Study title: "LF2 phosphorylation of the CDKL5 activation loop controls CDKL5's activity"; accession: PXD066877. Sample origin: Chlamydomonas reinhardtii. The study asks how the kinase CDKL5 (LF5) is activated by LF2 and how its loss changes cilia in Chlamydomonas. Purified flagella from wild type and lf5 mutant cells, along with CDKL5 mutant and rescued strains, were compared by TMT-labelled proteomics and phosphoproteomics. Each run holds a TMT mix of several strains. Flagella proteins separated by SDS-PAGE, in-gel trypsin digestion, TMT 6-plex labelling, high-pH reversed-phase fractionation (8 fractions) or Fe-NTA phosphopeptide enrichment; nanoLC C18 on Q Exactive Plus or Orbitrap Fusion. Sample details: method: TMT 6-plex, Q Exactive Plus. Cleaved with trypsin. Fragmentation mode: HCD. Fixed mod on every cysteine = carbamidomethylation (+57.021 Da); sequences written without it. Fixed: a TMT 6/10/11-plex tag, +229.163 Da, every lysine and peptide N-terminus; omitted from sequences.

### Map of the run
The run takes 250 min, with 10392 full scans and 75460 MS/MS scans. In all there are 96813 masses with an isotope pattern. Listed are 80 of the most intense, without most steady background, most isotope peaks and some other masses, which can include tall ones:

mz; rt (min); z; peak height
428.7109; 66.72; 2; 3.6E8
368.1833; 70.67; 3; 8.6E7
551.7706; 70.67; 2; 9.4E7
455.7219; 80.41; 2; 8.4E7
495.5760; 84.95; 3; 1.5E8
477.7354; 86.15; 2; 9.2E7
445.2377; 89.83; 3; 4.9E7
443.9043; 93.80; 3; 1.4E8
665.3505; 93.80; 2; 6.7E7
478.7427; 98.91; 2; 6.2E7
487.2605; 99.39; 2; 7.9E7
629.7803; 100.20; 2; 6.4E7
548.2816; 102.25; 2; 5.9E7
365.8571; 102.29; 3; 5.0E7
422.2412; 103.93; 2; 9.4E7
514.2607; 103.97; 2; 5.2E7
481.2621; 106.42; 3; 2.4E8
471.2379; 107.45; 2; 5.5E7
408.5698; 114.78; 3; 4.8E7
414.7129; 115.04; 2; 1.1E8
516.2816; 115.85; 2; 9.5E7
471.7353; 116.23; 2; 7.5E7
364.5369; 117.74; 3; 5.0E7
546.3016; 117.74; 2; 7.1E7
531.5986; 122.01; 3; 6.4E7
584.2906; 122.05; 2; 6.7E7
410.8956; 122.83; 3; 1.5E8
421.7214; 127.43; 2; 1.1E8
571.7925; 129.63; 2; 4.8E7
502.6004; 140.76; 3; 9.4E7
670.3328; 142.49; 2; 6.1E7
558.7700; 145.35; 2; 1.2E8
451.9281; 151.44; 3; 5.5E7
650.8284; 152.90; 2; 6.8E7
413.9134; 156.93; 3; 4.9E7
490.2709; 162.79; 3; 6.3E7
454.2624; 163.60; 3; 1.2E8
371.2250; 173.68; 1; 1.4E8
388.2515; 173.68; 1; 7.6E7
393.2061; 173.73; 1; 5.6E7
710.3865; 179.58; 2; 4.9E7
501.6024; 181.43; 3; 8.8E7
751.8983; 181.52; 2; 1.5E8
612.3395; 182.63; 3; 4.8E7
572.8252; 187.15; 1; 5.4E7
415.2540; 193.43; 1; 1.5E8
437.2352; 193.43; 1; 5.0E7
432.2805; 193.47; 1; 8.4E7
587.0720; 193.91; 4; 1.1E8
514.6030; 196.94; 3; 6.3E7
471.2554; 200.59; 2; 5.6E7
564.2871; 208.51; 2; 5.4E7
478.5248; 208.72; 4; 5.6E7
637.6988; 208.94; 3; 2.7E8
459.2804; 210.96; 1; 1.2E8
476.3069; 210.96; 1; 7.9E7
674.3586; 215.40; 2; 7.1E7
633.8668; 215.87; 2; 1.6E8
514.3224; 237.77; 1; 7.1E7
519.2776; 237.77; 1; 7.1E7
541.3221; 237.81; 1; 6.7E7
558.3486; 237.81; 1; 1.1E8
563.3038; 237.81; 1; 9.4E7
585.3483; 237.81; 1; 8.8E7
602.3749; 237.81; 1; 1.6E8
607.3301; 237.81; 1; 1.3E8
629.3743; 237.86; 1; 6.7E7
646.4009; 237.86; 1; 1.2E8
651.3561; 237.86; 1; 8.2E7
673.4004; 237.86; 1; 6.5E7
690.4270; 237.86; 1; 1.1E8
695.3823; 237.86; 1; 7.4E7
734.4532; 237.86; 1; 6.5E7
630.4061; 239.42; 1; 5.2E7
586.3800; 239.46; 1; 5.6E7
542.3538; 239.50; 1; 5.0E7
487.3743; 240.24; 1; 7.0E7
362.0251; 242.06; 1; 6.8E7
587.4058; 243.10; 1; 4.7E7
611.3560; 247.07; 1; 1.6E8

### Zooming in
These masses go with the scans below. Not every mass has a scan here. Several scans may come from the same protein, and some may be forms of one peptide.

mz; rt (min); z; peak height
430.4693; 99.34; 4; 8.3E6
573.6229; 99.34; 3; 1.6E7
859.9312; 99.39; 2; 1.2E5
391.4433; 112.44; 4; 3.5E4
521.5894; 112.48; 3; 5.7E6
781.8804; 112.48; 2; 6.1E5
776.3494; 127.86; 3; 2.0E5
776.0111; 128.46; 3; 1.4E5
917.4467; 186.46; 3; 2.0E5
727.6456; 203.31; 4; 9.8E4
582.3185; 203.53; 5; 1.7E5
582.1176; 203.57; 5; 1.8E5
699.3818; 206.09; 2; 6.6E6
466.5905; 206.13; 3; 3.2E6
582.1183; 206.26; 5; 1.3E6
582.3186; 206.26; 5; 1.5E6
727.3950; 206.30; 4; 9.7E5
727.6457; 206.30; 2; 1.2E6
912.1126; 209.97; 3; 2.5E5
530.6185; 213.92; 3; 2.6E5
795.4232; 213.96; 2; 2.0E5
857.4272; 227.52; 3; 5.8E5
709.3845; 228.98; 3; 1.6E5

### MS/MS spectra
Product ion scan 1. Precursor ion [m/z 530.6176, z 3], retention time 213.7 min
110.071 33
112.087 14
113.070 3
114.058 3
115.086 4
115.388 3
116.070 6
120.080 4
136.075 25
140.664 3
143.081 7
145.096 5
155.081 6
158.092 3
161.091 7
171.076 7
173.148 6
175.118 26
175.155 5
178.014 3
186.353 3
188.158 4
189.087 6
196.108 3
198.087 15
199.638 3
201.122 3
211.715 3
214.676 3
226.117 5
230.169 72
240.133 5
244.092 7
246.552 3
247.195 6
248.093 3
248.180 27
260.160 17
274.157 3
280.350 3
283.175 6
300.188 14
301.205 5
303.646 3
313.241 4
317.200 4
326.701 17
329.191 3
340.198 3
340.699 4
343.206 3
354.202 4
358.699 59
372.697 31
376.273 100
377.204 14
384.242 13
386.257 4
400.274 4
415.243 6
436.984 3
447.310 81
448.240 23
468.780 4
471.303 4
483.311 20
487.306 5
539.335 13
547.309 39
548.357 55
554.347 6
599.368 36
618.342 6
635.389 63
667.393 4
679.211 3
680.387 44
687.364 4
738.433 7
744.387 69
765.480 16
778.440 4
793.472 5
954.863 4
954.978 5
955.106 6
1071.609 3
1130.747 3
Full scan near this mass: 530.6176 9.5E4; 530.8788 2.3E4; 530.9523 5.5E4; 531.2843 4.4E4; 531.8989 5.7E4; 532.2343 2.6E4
Ions assigned: 376.273 (y1); 447.310 (y2); 548.357 (y3); 635.389 (y4); 377.204 (b1); 448.240 (b2); 547.309 (b3); 618.342 (b4); 384.242 (b2-CH4SO); 483.311 (b3-CH4SO); 554.347 (b4-CH4SO); 687.364 (b5-H3PO4); 744.387 (b6-H3PO4); 230.169 (intact tag)
Peptide call: M[+15.9949]AVAS[+79.9663]GLSTAK
Confidence in the match: confident, 99%
Protein: Cilia- and flagella-associated protein 77 (CFAP77, A8IB22)

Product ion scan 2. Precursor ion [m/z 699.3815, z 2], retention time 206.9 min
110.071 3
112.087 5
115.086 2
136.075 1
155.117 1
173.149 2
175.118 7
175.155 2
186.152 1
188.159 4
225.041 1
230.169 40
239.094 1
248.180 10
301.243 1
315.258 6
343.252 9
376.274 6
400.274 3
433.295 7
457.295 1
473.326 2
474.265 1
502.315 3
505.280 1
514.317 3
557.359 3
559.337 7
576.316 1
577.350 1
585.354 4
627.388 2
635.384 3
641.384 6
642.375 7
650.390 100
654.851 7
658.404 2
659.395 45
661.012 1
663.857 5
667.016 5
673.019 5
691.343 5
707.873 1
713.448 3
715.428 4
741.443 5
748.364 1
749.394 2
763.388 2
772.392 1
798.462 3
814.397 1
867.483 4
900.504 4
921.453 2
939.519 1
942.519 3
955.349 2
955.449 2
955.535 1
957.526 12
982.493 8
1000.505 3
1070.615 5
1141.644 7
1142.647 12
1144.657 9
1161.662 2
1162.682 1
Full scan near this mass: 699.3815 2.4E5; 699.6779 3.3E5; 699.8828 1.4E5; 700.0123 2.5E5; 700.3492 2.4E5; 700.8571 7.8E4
Ions assigned: 376.274 (y1); 433.295 (y2); 343.252 (b1); 400.274 (b2); 457.295 (b3); 514.317 (b4); 585.354 (b5); 642.375 (b6); 741.443 (b7); 798.462 (b8); 502.315 (y3-H3PO4); 559.337 (y4-H3PO4); 658.404 (y5-H3PO4); 715.428 (y6-H3PO4); 900.504 (y9-H3PO4); 957.526 (y10-H3PO4); 867.483 (b9-H3PO4); 315.258 (a1); 557.359 (a5); 713.448 (a7); 650.390 (precursor-H3PO4++); 230.169 (intact tag)
Peptide call: LGGGAGVGS[+79.9663]GK
Confidence in the match: confident, 99%
Protein: Protein kinase domain-containing protein (CHLRE_14g626466v5, A0A2K3CYC2)

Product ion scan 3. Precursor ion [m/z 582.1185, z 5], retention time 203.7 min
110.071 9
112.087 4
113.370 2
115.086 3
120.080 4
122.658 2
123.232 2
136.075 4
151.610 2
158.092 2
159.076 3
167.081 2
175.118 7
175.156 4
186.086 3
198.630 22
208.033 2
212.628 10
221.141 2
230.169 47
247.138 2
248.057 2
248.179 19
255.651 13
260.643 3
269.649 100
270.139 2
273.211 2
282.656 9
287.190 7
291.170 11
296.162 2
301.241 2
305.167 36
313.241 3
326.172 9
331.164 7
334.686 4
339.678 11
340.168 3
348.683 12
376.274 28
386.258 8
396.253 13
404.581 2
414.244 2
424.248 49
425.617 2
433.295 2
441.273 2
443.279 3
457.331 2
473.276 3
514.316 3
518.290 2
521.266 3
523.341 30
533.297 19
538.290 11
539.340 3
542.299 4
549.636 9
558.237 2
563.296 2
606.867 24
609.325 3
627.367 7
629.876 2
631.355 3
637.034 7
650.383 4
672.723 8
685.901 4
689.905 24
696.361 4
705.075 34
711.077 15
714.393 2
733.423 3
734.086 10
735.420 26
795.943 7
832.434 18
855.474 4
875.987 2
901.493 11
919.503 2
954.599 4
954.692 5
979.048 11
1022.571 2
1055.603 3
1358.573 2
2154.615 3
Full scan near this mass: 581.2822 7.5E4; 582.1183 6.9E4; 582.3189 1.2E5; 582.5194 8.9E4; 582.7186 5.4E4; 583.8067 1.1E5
Ions assigned: 376.274 (y1); 523.341 (y2); 735.420 (y4); 287.190 (b1); 424.248 (b2); 212.628 (b2++); 538.290 (b3); 269.649 (b3++); 609.325 (b4); 305.167 (b4++); 696.361 (b5); 348.683 (b5++); 901.493 (y6-H3PO4); 629.876 (y7-H3PO4++); 521.266 (b3-NH3); 260.643 (b3-H2O++); 296.162 (b4-H2O++); 339.678 (b5-H2O++); 340.168 (b5-NH3++); 396.253 (a2); 158.092 (internal NA-CO); 159.076 (internal AS); 186.086 (internal NA); 457.331 (internal VK); 627.367 (internal PGKD); 855.474 (internal PGKDEV); 110.071 (imm. H); 120.080 (imm. F); 230.169 (intact tag)
Peptide call: GHNASPGKDEVKPS[+79.9663]PDFK
Confidence in the match: fairly confident, 90%
Not ruled out: GHNAS[+79.9663]PGKDEVKPSPDFK, doubtful, 5%
The fragments leave the site open.
Protein: Cilia- and flagella-associated protein 77 (CFAP77, A8IB22)

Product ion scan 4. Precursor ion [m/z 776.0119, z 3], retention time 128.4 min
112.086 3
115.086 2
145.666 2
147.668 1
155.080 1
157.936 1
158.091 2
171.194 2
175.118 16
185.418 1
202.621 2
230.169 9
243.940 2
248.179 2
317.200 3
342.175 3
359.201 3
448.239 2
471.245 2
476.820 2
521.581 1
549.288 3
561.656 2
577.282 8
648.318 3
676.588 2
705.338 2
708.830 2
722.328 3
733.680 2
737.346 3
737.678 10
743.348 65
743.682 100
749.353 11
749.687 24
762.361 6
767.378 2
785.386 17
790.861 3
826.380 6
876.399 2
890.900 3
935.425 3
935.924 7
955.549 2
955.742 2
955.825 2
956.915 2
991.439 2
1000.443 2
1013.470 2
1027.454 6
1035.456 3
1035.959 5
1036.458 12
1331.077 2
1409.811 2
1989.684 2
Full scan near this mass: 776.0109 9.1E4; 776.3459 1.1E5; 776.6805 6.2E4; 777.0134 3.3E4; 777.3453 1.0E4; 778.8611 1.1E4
Ions assigned: 175.118 (y1); 359.201 (y3); 785.386 (y8); 471.245 (y9++); 317.200 (b1); 448.239 (b2); 577.282 (b3); 648.318 (b4); 705.338 (b5); 762.361 (b6); 876.399 (b8); 158.091 (y1-NH3); 342.175 (y3-NH3); 767.378 (y8-H2O); 790.861 (y20-H3PO4++); 826.380 (y21-H3PO4++); 890.900 (y22-H3PO4++); 722.328 (b16-H3PO4++); 935.425 (b21-H3PO4++); 1027.454 (b23-H3PO4++); 549.288 (a3); 743.348 (precursor-H3PO4+++); 155.080 (internal PG); 112.086 (imm. R-NH3); 230.169 (intact tag); 743.682 (precursor-H3PO4+++ 13C); 935.924 (b21-H3PO4++ 13C)
Peptide call: SMEAGGGGGGGGGGS[+79.9663]RPGSANPSR
Confidence in the match: fairly confident, 90%
Protein: Protein kinase domain-containing protein (CHLRE_14g626466v5, A0A2K3CYC2)

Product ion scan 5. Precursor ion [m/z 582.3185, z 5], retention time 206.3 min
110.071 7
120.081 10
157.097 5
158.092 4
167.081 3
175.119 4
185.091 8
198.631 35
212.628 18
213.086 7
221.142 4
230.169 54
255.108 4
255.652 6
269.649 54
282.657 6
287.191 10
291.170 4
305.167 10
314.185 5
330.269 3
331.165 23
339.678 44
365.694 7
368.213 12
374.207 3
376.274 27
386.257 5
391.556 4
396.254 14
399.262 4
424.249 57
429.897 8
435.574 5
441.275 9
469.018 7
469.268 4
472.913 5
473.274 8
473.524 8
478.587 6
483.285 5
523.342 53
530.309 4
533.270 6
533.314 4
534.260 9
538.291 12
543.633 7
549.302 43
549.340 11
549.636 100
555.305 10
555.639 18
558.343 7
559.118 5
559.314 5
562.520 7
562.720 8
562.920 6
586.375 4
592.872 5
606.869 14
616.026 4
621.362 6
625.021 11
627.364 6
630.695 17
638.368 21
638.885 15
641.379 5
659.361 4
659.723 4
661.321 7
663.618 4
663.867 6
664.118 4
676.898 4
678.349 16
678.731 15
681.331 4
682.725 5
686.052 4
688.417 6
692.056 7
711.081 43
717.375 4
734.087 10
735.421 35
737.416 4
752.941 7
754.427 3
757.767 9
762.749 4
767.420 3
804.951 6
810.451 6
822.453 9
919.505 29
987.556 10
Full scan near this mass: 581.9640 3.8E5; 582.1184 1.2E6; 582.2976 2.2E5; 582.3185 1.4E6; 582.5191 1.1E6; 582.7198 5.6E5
Ions assigned: 376.274 (y1); 523.342 (y2); 638.368 (y3); 735.421 (y4); 368.213 (y4++); 822.453 (y5); 919.505 (y6); 638.885 (y7++); 688.417 (y8++); 752.941 (y9++); 810.451 (y10++); 659.723 (y11+++); 678.731 (y12+++); 711.081 (y13+++); 287.191 (b1); 424.249 (b2); 212.628 (b2++); 538.291 (b3); 269.649 (b3++); 305.167 (b4++); 678.349 (b5-H3PO4); 339.678 (b5-H3PO4++); 717.375 (b10-H3PO4++); 396.254 (a2); 562.520 (precursor-H3PO4^5); 157.097 (internal PS-CO); 167.081 (internal PS-H2O); 185.091 (internal PS); 213.086 (internal PD); 530.309 (internal GKD); 586.375 (internal EVK); 627.364 (internal PGKD); 110.071 (imm. H); 120.081 (imm. F); 230.169 (intact tag); 562.720 (precursor-H3PO4^5 13C); 562.920 (precursor-H3PO4^5 13C2)
Peptide call: GHNAS[+79.9663]PGKDEVKPSPDFK at M+1
Confidence in the match: confident, 99%
Protein: Cilia- and flagella-associated protein 77 (CFAP77, A8IB22)

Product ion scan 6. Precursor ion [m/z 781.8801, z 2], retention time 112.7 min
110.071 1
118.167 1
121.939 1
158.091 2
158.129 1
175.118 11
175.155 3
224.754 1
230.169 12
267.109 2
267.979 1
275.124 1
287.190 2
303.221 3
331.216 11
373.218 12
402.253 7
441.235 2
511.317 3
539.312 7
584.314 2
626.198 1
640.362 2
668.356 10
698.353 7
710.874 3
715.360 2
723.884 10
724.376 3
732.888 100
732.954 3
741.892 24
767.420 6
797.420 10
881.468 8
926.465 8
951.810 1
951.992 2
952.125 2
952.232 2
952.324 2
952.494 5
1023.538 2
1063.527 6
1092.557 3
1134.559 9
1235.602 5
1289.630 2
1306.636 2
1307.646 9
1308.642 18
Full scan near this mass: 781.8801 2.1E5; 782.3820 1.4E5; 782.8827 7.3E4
Ions assigned: 175.118 (y1); 373.218 (y3); 331.216 (b1); 402.253 (b2); 539.312 (b3); 668.356 (b4); 767.420 (b5); 881.468 (b6); 441.235 (b6++); 952.494 (b7); 1023.538 (b8); 158.091 (y1-NH3); 584.314 (y6-H3PO4); 698.353 (y7-H3PO4); 797.420 (y8-H3PO4); 926.465 (y9-H3PO4); 1063.527 (y10-H3PO4); 1134.559 (y11-H3PO4); 1092.557 (b9-H3PO4); 303.221 (a1); 511.317 (a3); 640.362 (a4); 732.888 (precursor-H3PO4++); 267.109 (internal HE); 110.071 (imm. H); 230.169 (intact tag)
Peptide call: TAHEVNAAS[+79.9663]PTR
Confidence in the match: confident, 99%
Protein: Cilia- and flagella-associated protein 77 (CFAP77, A8IB22)

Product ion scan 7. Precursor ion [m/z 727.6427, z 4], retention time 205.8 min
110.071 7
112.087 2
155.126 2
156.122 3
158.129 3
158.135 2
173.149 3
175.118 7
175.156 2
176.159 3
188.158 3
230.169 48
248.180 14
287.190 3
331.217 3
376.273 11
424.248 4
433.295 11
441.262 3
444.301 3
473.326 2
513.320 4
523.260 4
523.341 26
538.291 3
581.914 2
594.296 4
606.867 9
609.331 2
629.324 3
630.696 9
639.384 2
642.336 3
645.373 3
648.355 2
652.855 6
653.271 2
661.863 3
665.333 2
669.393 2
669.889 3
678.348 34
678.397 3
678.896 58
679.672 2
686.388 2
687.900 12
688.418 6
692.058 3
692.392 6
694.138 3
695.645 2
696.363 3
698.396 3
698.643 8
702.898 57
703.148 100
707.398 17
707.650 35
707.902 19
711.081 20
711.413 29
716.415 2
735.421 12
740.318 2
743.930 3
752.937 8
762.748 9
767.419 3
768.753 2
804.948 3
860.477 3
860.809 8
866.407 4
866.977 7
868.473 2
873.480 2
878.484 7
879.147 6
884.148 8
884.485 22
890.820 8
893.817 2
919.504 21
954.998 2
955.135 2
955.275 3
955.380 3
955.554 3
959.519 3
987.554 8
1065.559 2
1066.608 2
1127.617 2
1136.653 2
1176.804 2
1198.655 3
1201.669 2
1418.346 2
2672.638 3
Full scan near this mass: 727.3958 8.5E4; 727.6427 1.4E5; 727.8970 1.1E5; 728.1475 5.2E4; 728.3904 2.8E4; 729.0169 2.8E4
Ions assigned: 376.273 (y1); 523.341 (y2); 735.421 (y4); 919.504 (y6); 688.418 (y8++); 752.937 (y9++); 711.081 (y13+++); 287.190 (b1); 424.248 (b2); 538.291 (b3); 609.331 (b4); 743.930 (y9-H2O++); 678.348 (b5-H3PO4); 652.855 (b9-H3PO4++); 702.898 (precursor-H3PO4++++); 110.071 (imm. H); 230.169 (intact tag); 703.148 (precursor-H3PO4++++ 13C); 711.413 (y13+++ 13C)
Peptide call: GHNAS[+79.9663]PGKDEVKPSPDFK at M+1
Confidence in the match: fairly confident, 95%
Protein: Cilia- and flagella-associated protein 77 (CFAP77, A8IB22)

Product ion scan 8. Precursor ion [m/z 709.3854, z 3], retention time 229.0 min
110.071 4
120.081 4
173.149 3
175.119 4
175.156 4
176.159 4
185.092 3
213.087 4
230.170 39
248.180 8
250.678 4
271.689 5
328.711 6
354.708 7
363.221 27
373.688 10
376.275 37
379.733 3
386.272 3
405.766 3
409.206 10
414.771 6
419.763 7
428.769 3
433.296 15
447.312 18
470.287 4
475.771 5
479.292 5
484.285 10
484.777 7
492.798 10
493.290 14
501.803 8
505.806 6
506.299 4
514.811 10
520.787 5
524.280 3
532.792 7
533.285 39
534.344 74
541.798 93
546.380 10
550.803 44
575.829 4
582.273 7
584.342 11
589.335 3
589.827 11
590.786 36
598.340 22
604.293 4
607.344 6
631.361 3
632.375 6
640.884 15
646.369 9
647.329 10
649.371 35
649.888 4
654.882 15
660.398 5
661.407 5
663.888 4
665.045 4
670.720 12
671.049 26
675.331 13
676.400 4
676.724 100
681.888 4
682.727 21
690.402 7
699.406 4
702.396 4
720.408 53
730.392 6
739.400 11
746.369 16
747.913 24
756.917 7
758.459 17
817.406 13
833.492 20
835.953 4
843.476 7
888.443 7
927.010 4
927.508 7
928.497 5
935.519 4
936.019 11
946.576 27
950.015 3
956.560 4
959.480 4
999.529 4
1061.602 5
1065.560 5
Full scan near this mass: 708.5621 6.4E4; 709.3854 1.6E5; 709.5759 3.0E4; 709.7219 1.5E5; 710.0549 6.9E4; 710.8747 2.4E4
Ions assigned: 376.275 (y1); 447.312 (y2); 534.344 (y3); 649.371 (y4); 720.408 (y5); 833.492 (y6); 946.576 (y7); 1061.602 (y8); 386.272 (b1); 271.689 (b2++); 328.711 (b3++); 590.786 (b7++); 647.329 (b8++); 631.361 (y4-H2O); 702.396 (y5-H2O); 363.221 (b4-H3PO4++); 419.763 (b5-H3PO4++); 484.285 (b6-H3PO4++); 541.798 (b7-H3PO4++); 582.273 (b7-NH3++); 598.340 (b8-H3PO4++); 654.882 (b9-H3PO4++); 690.402 (b10-H3PO4++); 747.913 (b11-H3PO4++); 676.724 (precursor-H3PO4+++); 230.170 (intact tag)
Peptide call: RRNS[+79.9663]LEDLLADSAK
Confidence in the match: confident, 99%
Protein: Protein kinase domain-containing protein (CHLRE_14g626466v5, A0A2K3CYC2)

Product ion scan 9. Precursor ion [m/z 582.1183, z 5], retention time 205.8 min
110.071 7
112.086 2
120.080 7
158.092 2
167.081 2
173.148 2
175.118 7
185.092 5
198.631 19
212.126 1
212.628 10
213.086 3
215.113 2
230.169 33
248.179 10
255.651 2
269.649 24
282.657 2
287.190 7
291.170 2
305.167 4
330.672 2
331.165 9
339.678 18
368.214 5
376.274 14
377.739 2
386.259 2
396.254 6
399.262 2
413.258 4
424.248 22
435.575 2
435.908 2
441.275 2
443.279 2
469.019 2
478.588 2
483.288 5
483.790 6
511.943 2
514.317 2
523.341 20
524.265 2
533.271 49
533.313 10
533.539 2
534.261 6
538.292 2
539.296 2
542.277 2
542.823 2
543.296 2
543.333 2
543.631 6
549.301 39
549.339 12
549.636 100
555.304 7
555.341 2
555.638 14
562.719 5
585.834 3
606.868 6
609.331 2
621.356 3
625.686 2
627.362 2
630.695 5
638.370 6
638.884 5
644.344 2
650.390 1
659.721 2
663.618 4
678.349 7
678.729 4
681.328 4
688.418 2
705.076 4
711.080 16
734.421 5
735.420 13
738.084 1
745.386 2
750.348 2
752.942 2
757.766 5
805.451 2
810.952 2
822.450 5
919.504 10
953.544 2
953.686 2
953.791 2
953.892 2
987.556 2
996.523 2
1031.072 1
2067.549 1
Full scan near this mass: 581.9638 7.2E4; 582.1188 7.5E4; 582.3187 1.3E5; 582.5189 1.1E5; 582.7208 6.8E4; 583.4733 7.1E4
The same precursor as scan 3, but 2 min later. A modification may sit on another residue here, which would move the fragments between the two sites. The peaks in common include scan 3's b2++, b3, b3++, b4, b4++, y1, y2 and y4.
Ions assigned: 376.274 (y1); 523.341 (y2); 638.370 (y3); 735.420 (y4); 368.214 (y4++); 822.450 (y5); 919.504 (y6); 638.884 (y7++); 688.418 (y8++); 752.942 (y9++); 659.721 (y11+++); 678.729 (y12+++); 711.080 (y13+++); 287.190 (b1); 424.248 (b2); 212.628 (b2++); 538.292 (b3); 269.649 (b3++); 609.331 (b4); 305.167 (b4++); 678.349 (b5-H3PO4); 339.678 (b5-H3PO4++); 396.254 (a2); 627.362 (internal PGKD); 110.071 (imm. H); 120.080 (imm. F); 230.169 (intact tag)
Peptide call: GHNAS[+79.9663]PGKDEVKPSPDFK
Confidence in the match: confident, 99%
Protein: Cilia- and flagella-associated protein 77 (CFAP77, A8IB22)

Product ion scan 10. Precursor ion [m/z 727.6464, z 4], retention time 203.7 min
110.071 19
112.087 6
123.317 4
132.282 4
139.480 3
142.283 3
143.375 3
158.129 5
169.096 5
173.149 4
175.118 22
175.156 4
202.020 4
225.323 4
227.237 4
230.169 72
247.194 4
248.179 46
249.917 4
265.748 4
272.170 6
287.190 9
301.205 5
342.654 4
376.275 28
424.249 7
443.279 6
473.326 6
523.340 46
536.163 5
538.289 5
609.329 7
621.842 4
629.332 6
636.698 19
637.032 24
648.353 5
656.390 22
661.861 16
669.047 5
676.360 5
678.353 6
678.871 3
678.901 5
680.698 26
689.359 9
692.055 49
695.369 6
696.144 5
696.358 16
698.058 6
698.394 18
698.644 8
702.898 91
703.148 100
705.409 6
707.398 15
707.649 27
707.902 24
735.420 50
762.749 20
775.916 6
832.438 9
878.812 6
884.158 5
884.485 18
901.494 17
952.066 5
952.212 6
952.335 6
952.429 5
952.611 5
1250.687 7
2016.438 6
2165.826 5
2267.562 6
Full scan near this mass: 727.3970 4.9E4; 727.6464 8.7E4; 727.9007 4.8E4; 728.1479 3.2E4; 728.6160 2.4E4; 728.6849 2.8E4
Ions assigned: 376.275 (y1); 523.340 (y2); 735.420 (y4); 678.871 (y7++); 287.190 (b1); 424.249 (b2); 538.289 (b3); 609.329 (b4); 696.358 (b5); 661.861 (b9++); 775.916 (b11++); 636.698 (b12+++); 669.047 (b13+++); 901.494 (y6-H3PO4); 678.353 (b5-H2O); 702.898 (precursor-H3PO4++++); 110.071 (imm. H); 230.169 (intact tag); 637.032 (b12+++ 13C); 703.148 (precursor-H3PO4++++ 13C)
Peptide call: GHNASPGKDEVKPS[+79.9663]PDFK at M+1
Confidence in the match: confident, 99%
Protein: Cilia- and flagella-associated protein 77 (CFAP77, A8IB22)

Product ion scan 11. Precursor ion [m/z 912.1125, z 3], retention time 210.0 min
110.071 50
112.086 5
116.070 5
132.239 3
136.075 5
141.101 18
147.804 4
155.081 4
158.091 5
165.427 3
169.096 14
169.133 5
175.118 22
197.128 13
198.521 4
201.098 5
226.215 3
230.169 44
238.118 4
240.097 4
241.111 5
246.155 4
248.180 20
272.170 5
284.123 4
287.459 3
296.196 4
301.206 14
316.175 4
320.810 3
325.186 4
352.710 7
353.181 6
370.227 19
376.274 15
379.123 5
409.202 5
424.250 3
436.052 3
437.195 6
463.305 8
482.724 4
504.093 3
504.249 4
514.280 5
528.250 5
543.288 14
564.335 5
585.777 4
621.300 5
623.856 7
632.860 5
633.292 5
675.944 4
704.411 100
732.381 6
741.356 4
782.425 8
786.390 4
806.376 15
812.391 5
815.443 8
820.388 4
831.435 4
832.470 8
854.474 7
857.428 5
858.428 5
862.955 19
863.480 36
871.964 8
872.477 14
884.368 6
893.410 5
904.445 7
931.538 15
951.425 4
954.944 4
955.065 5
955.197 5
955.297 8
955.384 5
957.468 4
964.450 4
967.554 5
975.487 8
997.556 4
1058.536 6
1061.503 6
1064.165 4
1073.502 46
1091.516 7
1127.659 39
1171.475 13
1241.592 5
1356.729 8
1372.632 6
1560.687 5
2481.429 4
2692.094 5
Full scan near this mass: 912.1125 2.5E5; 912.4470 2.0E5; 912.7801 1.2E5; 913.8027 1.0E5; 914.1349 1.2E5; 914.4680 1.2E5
Ions assigned: 376.274 (y1); 463.305 (y2); 704.411 (y5); 352.710 (y5++); 832.470 (y6); 931.538 (y7); 1127.659 (y9); 564.335 (y9++); 632.860 (y10++); 782.425 (y13++); 301.206 (b1); 884.368 (b8); 1171.475 (b11); 815.443 (y6-NH3); 623.856 (y10-H2O++); 370.227 (b2-H3PO4); 514.280 (b4-H3PO4); 786.390 (b8-H3PO4); 857.428 (b9-H3PO4); 1073.502 (b11-H3PO4); 1241.592 (b13-H3PO4); 1372.632 (b14-H3PO4); 141.101 (internal PA-CO); 155.081 (internal PG); 169.096 (internal PA); 169.133 (internal PV-CO); 197.128 (internal PV); 284.123 (internal DPA); 296.196 (internal PVV); 325.186 (internal VQP); 437.195 (internal PAMH); 110.071 (imm. H); 230.169 (intact tag); 858.428 (b9-H3PO4 13C)
Peptide call: AS[+79.9663]GSGSGAATDPAMHPVVQPGSSK
Confidence in the match: tentative, 60%
Not ruled out: ASGS[+79.9663]GSGAATDPAMHPVVQPGSSK, tentative, 40%
The fragments leave the site open.
Protein: Protein kinase domain-containing protein (CHLRE_14g626466v5, A0A2K3CYC2)

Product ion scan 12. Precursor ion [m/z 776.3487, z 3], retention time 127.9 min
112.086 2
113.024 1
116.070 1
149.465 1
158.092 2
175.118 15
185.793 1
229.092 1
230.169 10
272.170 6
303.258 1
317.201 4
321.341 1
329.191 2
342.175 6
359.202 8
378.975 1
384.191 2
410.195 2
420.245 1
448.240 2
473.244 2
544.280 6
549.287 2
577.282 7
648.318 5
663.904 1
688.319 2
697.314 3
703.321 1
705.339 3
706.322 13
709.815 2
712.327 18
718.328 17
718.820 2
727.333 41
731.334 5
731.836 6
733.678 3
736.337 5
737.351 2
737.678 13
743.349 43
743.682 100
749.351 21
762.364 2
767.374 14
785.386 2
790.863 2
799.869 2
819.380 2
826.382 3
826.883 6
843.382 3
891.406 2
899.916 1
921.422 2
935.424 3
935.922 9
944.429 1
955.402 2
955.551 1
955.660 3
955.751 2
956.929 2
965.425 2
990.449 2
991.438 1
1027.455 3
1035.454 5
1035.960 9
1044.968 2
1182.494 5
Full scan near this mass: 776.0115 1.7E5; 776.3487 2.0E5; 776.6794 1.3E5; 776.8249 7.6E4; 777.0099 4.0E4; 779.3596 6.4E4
Ions assigned: 175.118 (y1); 359.202 (y3); 473.244 (y4); 544.280 (y5); 317.201 (b1); 448.240 (b2); 577.282 (b3); 648.318 (b4); 705.339 (b5); 762.364 (b6); 819.380 (b7); 990.449 (b10); 731.334 (b16++); 158.092 (y1-NH3); 342.175 (y3-NH3); 767.374 (y8-H3PO4); 384.191 (y8-H3PO4++); 790.863 (y20-H3PO4++); 826.382 (y21-H3PO4++); 935.424 (b21-H3PO4++); 1027.455 (b23-H3PO4++); 420.245 (a2); 549.287 (a3); 743.349 (precursor-H3PO4+++); 229.092 (internal GGGG); 112.086 (imm. R-NH3); 230.169 (intact tag); 731.836 (b16++ 13C); 743.682 (precursor-H3PO4+++ 13C); 826.883 (y21-H3PO4++ 13C); 935.922 (b21-H3PO4++ 13C)
Peptide call: SMEAGGGGGGGGGGSRPGS[+79.9663]ANPSR at M+1
Confidence in the match: fairly confident, 95%
Not ruled out: SMEAGGGGGGGGGGS[+79.9663]RPGSANPSR at M+1, doubtful, 5%
The fragments leave the site open.
Protein: Protein kinase domain-containing protein (CHLRE_14g626466v5, A0A2K3CYC2)

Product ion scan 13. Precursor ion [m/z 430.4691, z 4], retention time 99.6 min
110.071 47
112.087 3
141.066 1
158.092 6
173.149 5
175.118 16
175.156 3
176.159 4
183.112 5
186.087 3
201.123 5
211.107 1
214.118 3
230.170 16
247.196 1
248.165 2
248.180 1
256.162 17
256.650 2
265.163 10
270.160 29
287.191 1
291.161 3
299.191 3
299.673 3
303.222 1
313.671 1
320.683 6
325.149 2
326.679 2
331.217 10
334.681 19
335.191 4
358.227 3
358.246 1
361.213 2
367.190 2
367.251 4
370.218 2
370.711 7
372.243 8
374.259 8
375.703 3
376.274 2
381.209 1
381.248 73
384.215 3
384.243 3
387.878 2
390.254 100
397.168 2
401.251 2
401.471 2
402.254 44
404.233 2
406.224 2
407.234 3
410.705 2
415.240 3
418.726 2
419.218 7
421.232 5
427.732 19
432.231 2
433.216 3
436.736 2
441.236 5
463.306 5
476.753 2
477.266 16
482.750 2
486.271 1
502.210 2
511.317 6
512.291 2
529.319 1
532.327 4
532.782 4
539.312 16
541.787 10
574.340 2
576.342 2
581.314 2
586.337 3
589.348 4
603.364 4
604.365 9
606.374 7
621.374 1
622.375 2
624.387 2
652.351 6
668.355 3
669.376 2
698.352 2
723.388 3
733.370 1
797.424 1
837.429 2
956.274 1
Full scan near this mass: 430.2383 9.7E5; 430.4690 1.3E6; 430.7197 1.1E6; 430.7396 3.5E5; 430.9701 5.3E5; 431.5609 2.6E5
Compared with scan 6, this peptide measures about 156.10 Da heavier. The peaks in common include scan 6's b1, b2, b3, b4, b6++ and y1. Moved by the same mass: scan 6's y3 to 529.319 (y4 here).
Ions assigned: 175.118 (y1); 529.319 (y4); 265.163 (y4++); 331.217 (b1); 402.254 (b2); 539.312 (b3); 270.160 (b3++); 668.355 (b4); 334.681 (b4++); 384.215 (b5++); 441.236 (b6++); 476.753 (b7++); 158.092 (y1-NH3); 415.240 (y3-NH3); 512.291 (y4-NH3); 256.650 (y4-NH3++); 299.673 (y5-H3PO4++); 669.376 (y6-H3PO4); 335.191 (y6-H3PO4++); 370.711 (y7-H3PO4++); 427.732 (y8-H3PO4++); 477.266 (y9-H3PO4++); 541.787 (y10-H3PO4++); 384.243 (b2-H2O); 432.231 (b6-H2O++); 303.222 (a1); 374.259 (a2); 511.317 (a3); 186.087 (internal NA); 214.118 (internal VN); 110.071 (imm. H); 112.087 (imm. R-NH3); 230.170 (intact tag)
Peptide call: TAHEVNAAS[+79.9663]PTRR
Confidence in the match: confident, 99%
Protein: Cilia- and flagella-associated protein 77 (CFAP77, A8IB22)

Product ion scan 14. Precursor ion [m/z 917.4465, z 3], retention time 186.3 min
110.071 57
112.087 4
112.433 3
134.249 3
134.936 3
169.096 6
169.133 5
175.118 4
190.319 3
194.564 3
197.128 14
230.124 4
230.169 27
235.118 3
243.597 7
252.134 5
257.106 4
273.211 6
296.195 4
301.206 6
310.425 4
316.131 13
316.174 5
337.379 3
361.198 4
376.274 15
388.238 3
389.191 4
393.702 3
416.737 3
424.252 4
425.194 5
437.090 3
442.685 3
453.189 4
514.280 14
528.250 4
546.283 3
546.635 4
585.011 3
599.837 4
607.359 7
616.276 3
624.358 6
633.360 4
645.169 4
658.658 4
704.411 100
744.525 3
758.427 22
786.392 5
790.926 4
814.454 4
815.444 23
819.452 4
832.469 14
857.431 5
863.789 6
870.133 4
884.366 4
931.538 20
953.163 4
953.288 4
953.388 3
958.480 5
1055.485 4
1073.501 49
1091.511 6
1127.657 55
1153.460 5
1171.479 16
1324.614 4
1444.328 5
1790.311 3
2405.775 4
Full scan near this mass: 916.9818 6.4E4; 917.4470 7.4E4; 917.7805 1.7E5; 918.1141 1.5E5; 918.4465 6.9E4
Ions assigned: 376.274 (y1); 607.359 (y4); 704.411 (y5); 832.469 (y6); 416.737 (y6++); 931.538 (y7); 1127.657 (y9); 301.206 (b1); 388.238 (b2); 884.366 (b8); 1171.479 (b11); 814.454 (y6-H2O); 815.444 (y6-NH3); 514.280 (b4-H3PO4); 786.392 (b8-H3PO4); 857.431 (b9-H3PO4); 958.480 (b10-H3PO4); 1073.501 (b11-H3PO4); 1153.460 (b11-H2O); 273.211 (a1); 169.096 (internal PA); 169.133 (internal PV-CO); 197.128 (internal PV); 235.118 (internal HP); 296.195 (internal PVV); 316.131 (internal PAM[+15.9949]); 424.252 (internal PVVQ); 453.189 (internal PAM[+15.9949]H); 110.071 (imm. H); 230.169 (intact tag)
Peptide call: ASGS[+79.9663]GSGAATDPAM[+15.9949]HPVVQPGSSK
Confidence in the match: leaning, 65%
Not ruled out: ASGSGS[+79.9663]GAATDPAM[+15.9949]HPVVQPGSSK, doubtful, 30%
The fragments leave the site open.
Protein: Protein kinase domain-containing protein (CHLRE_14g626466v5, A0A2K3CYC2)

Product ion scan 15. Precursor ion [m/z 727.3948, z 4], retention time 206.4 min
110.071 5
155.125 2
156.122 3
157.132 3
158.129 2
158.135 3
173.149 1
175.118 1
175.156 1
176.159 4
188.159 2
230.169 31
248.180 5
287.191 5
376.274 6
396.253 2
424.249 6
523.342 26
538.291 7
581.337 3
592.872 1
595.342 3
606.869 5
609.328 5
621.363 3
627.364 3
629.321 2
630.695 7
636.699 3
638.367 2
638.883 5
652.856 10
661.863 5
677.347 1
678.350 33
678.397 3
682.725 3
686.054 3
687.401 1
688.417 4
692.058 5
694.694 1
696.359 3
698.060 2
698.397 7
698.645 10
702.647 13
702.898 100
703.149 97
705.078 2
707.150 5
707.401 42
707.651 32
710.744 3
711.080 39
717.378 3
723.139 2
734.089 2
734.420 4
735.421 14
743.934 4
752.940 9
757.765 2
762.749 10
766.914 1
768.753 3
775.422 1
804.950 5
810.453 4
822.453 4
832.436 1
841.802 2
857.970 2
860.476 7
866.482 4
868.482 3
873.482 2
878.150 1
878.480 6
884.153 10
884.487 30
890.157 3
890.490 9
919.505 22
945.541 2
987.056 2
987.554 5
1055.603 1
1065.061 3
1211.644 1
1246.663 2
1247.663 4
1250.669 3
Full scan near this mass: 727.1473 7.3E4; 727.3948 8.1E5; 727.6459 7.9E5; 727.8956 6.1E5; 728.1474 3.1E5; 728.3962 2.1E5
The same neutral mass as scan 9, at another charge. Recurring here: scan 9's y3, y4, y5, y6, y7++, y8++, y9++ and y13+++.
Ions assigned: 376.274 (y1); 523.342 (y2); 638.367 (y3); 735.421 (y4); 822.453 (y5); 919.505 (y6); 638.883 (y7++); 688.417 (y8++); 752.940 (y9++); 810.453 (y10++); 711.080 (y13+++); 287.191 (b1); 424.249 (b2); 538.291 (b3); 609.328 (b4); 743.934 (y9-H2O++); 678.350 (b5-H3PO4); 595.342 (b8-H3PO4++); 652.856 (b9-H3PO4++); 717.378 (b10-H3PO4++); 766.914 (b11-H3PO4++); 945.541 (b12-H3PO4++); 396.253 (a2); 581.337 (a4); 702.898 (precursor-H3PO4++++); 723.139 (precursor-NH3++++); 627.364 (internal PGKD); 110.071 (imm. H); 230.169 (intact tag); 703.149 (precursor-H3PO4++++ 13C)
Peptide call: GHNAS[+79.9663]PGKDEVKPSPDFK
Confidence in the match: confident, 99%
Protein: Cilia- and flagella-associated protein 77 (CFAP77, A8IB22)

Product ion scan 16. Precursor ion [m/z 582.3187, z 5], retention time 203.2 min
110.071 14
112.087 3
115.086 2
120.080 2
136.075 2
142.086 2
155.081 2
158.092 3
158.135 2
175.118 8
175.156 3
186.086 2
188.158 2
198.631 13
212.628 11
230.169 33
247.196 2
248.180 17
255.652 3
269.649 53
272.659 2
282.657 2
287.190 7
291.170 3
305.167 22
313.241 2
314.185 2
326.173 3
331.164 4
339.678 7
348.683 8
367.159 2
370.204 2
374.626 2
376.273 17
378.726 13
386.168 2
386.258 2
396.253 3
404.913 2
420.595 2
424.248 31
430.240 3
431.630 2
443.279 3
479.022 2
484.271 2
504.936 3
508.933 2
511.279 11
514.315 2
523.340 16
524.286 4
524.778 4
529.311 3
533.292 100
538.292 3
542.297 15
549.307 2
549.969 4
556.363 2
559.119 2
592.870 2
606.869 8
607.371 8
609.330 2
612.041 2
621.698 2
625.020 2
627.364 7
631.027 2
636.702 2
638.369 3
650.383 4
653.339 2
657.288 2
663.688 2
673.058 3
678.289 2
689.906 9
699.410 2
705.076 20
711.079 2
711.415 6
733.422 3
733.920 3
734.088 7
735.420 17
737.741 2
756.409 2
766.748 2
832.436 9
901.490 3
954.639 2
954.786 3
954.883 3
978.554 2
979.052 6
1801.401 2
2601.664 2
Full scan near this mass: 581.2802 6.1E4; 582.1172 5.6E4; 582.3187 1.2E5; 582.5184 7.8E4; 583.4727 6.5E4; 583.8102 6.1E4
Ions assigned: 376.273 (y1); 523.340 (y2); 638.369 (y3); 735.420 (y4); 711.079 (y13+++); 766.748 (y14+++); 287.190 (b1); 424.248 (b2); 212.628 (b2++); 538.292 (b3); 269.649 (b3++); 609.330 (b4); 305.167 (b4++); 901.490 (y6-H2O); 339.678 (b5-H3PO4++); 396.253 (a2); 627.364 (internal PGKD); 756.409 (internal PGKDE); 110.071 (imm. H); 120.080 (imm. F); 230.169 (intact tag); 711.415 (y13+++ 13C)
Peptide call: GHNAS[+79.9663]PGKDEVKPSPDFK at M+1
Confidence in the match: leaning, 75%
Not ruled out: GHNASPGKDEVKPS[+79.9663]PDFK at M+1, doubtful, 20%
The fragments leave the site open.
Protein: Cilia- and flagella-associated protein 77 (CFAP77, A8IB22)

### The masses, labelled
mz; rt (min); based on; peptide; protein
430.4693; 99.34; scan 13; TAHEVNAAS[+79.9663]PTRR; CFAP77
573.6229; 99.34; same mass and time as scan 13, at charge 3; TAHEVNAAS[+79.9663]PTRR; CFAP77
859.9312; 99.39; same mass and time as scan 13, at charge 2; TAHEVNAAS[+79.9663]PTRR; CFAP77
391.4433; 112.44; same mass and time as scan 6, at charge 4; TAHEVNAAS[+79.9663]PTR; CFAP77
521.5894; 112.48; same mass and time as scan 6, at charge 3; TAHEVNAAS[+79.9663]PTR; CFAP77
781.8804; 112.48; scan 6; TAHEVNAAS[+79.9663]PTR; CFAP77
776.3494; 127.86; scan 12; SMEAGGGGGGGGGGSRPGS[+79.9663]ANPSR at M+1 (site uncertain); Protein kinase domain-containing protein (A0A2K3CYC2)
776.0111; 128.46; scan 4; SMEAGGGGGGGGGGS[+79.9663]RPGSANPSR; Protein kinase domain-containing protein (A0A2K3CYC2)
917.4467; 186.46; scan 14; ASGS[+79.9663]GSGAATDPAM[+15.9949]HPVVQPGSSK (site uncertain); Protein kinase domain-containing protein (A0A2K3CYC2)
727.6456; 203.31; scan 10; GHNASPGKDEVKPS[+79.9663]PDFK at M+1; CFAP77
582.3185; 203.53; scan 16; GHNAS[+79.9663]PGKDEVKPSPDFK at M+1 (site uncertain); CFAP77
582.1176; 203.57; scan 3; GHNASPGKDEVKPS[+79.9663]PDFK (site uncertain); CFAP77
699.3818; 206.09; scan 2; LGGGAGVGS[+79.9663]GK; Protein kinase domain-containing protein (A0A2K3CYC2)
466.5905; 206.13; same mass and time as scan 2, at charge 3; LGGGAGVGS[+79.9663]GK; Protein kinase domain-containing protein (A0A2K3CYC2)
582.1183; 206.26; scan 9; GHNAS[+79.9663]PGKDEVKPSPDFK; CFAP77
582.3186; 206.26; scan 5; GHNAS[+79.9663]PGKDEVKPSPDFK at M+1; CFAP77
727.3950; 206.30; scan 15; GHNAS[+79.9663]PGKDEVKPSPDFK; CFAP77
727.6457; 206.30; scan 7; GHNAS[+79.9663]PGKDEVKPSPDFK at M+1; CFAP77
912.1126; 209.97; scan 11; AS[+79.9663]GSGSGAATDPAMHPVVQPGSSK (site uncertain); Protein kinase domain-containing protein (A0A2K3CYC2)
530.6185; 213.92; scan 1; M[+15.9949]AVAS[+79.9663]GLSTAK; CFAP77
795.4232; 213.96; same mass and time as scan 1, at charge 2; M[+15.9949]AVAS[+79.9663]GLSTAK; CFAP77
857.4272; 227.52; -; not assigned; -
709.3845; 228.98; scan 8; RRNS[+79.9663]LEDLLADSAK; Protein kinase domain-containing protein (A0A2K3CYC2)

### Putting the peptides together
- Scans 1, 3, 5, 6, 7, 9, 10, 13, 15 and 16: 4 peptides of Cilia- and flagella-associated protein 77 (CFAP77, A8IB22). These scans cover residues 73-90, 95-105 and 121-133 of its 270 residues.
- Scans 2, 4, 8, 11, 12 and 14: 4 peptides of Protein kinase domain-containing protein (CHLRE_14g626466v5, A0A2K3CYC2). These scans cover residues 368-381, 597-631 and 827-850 of its 889 residues.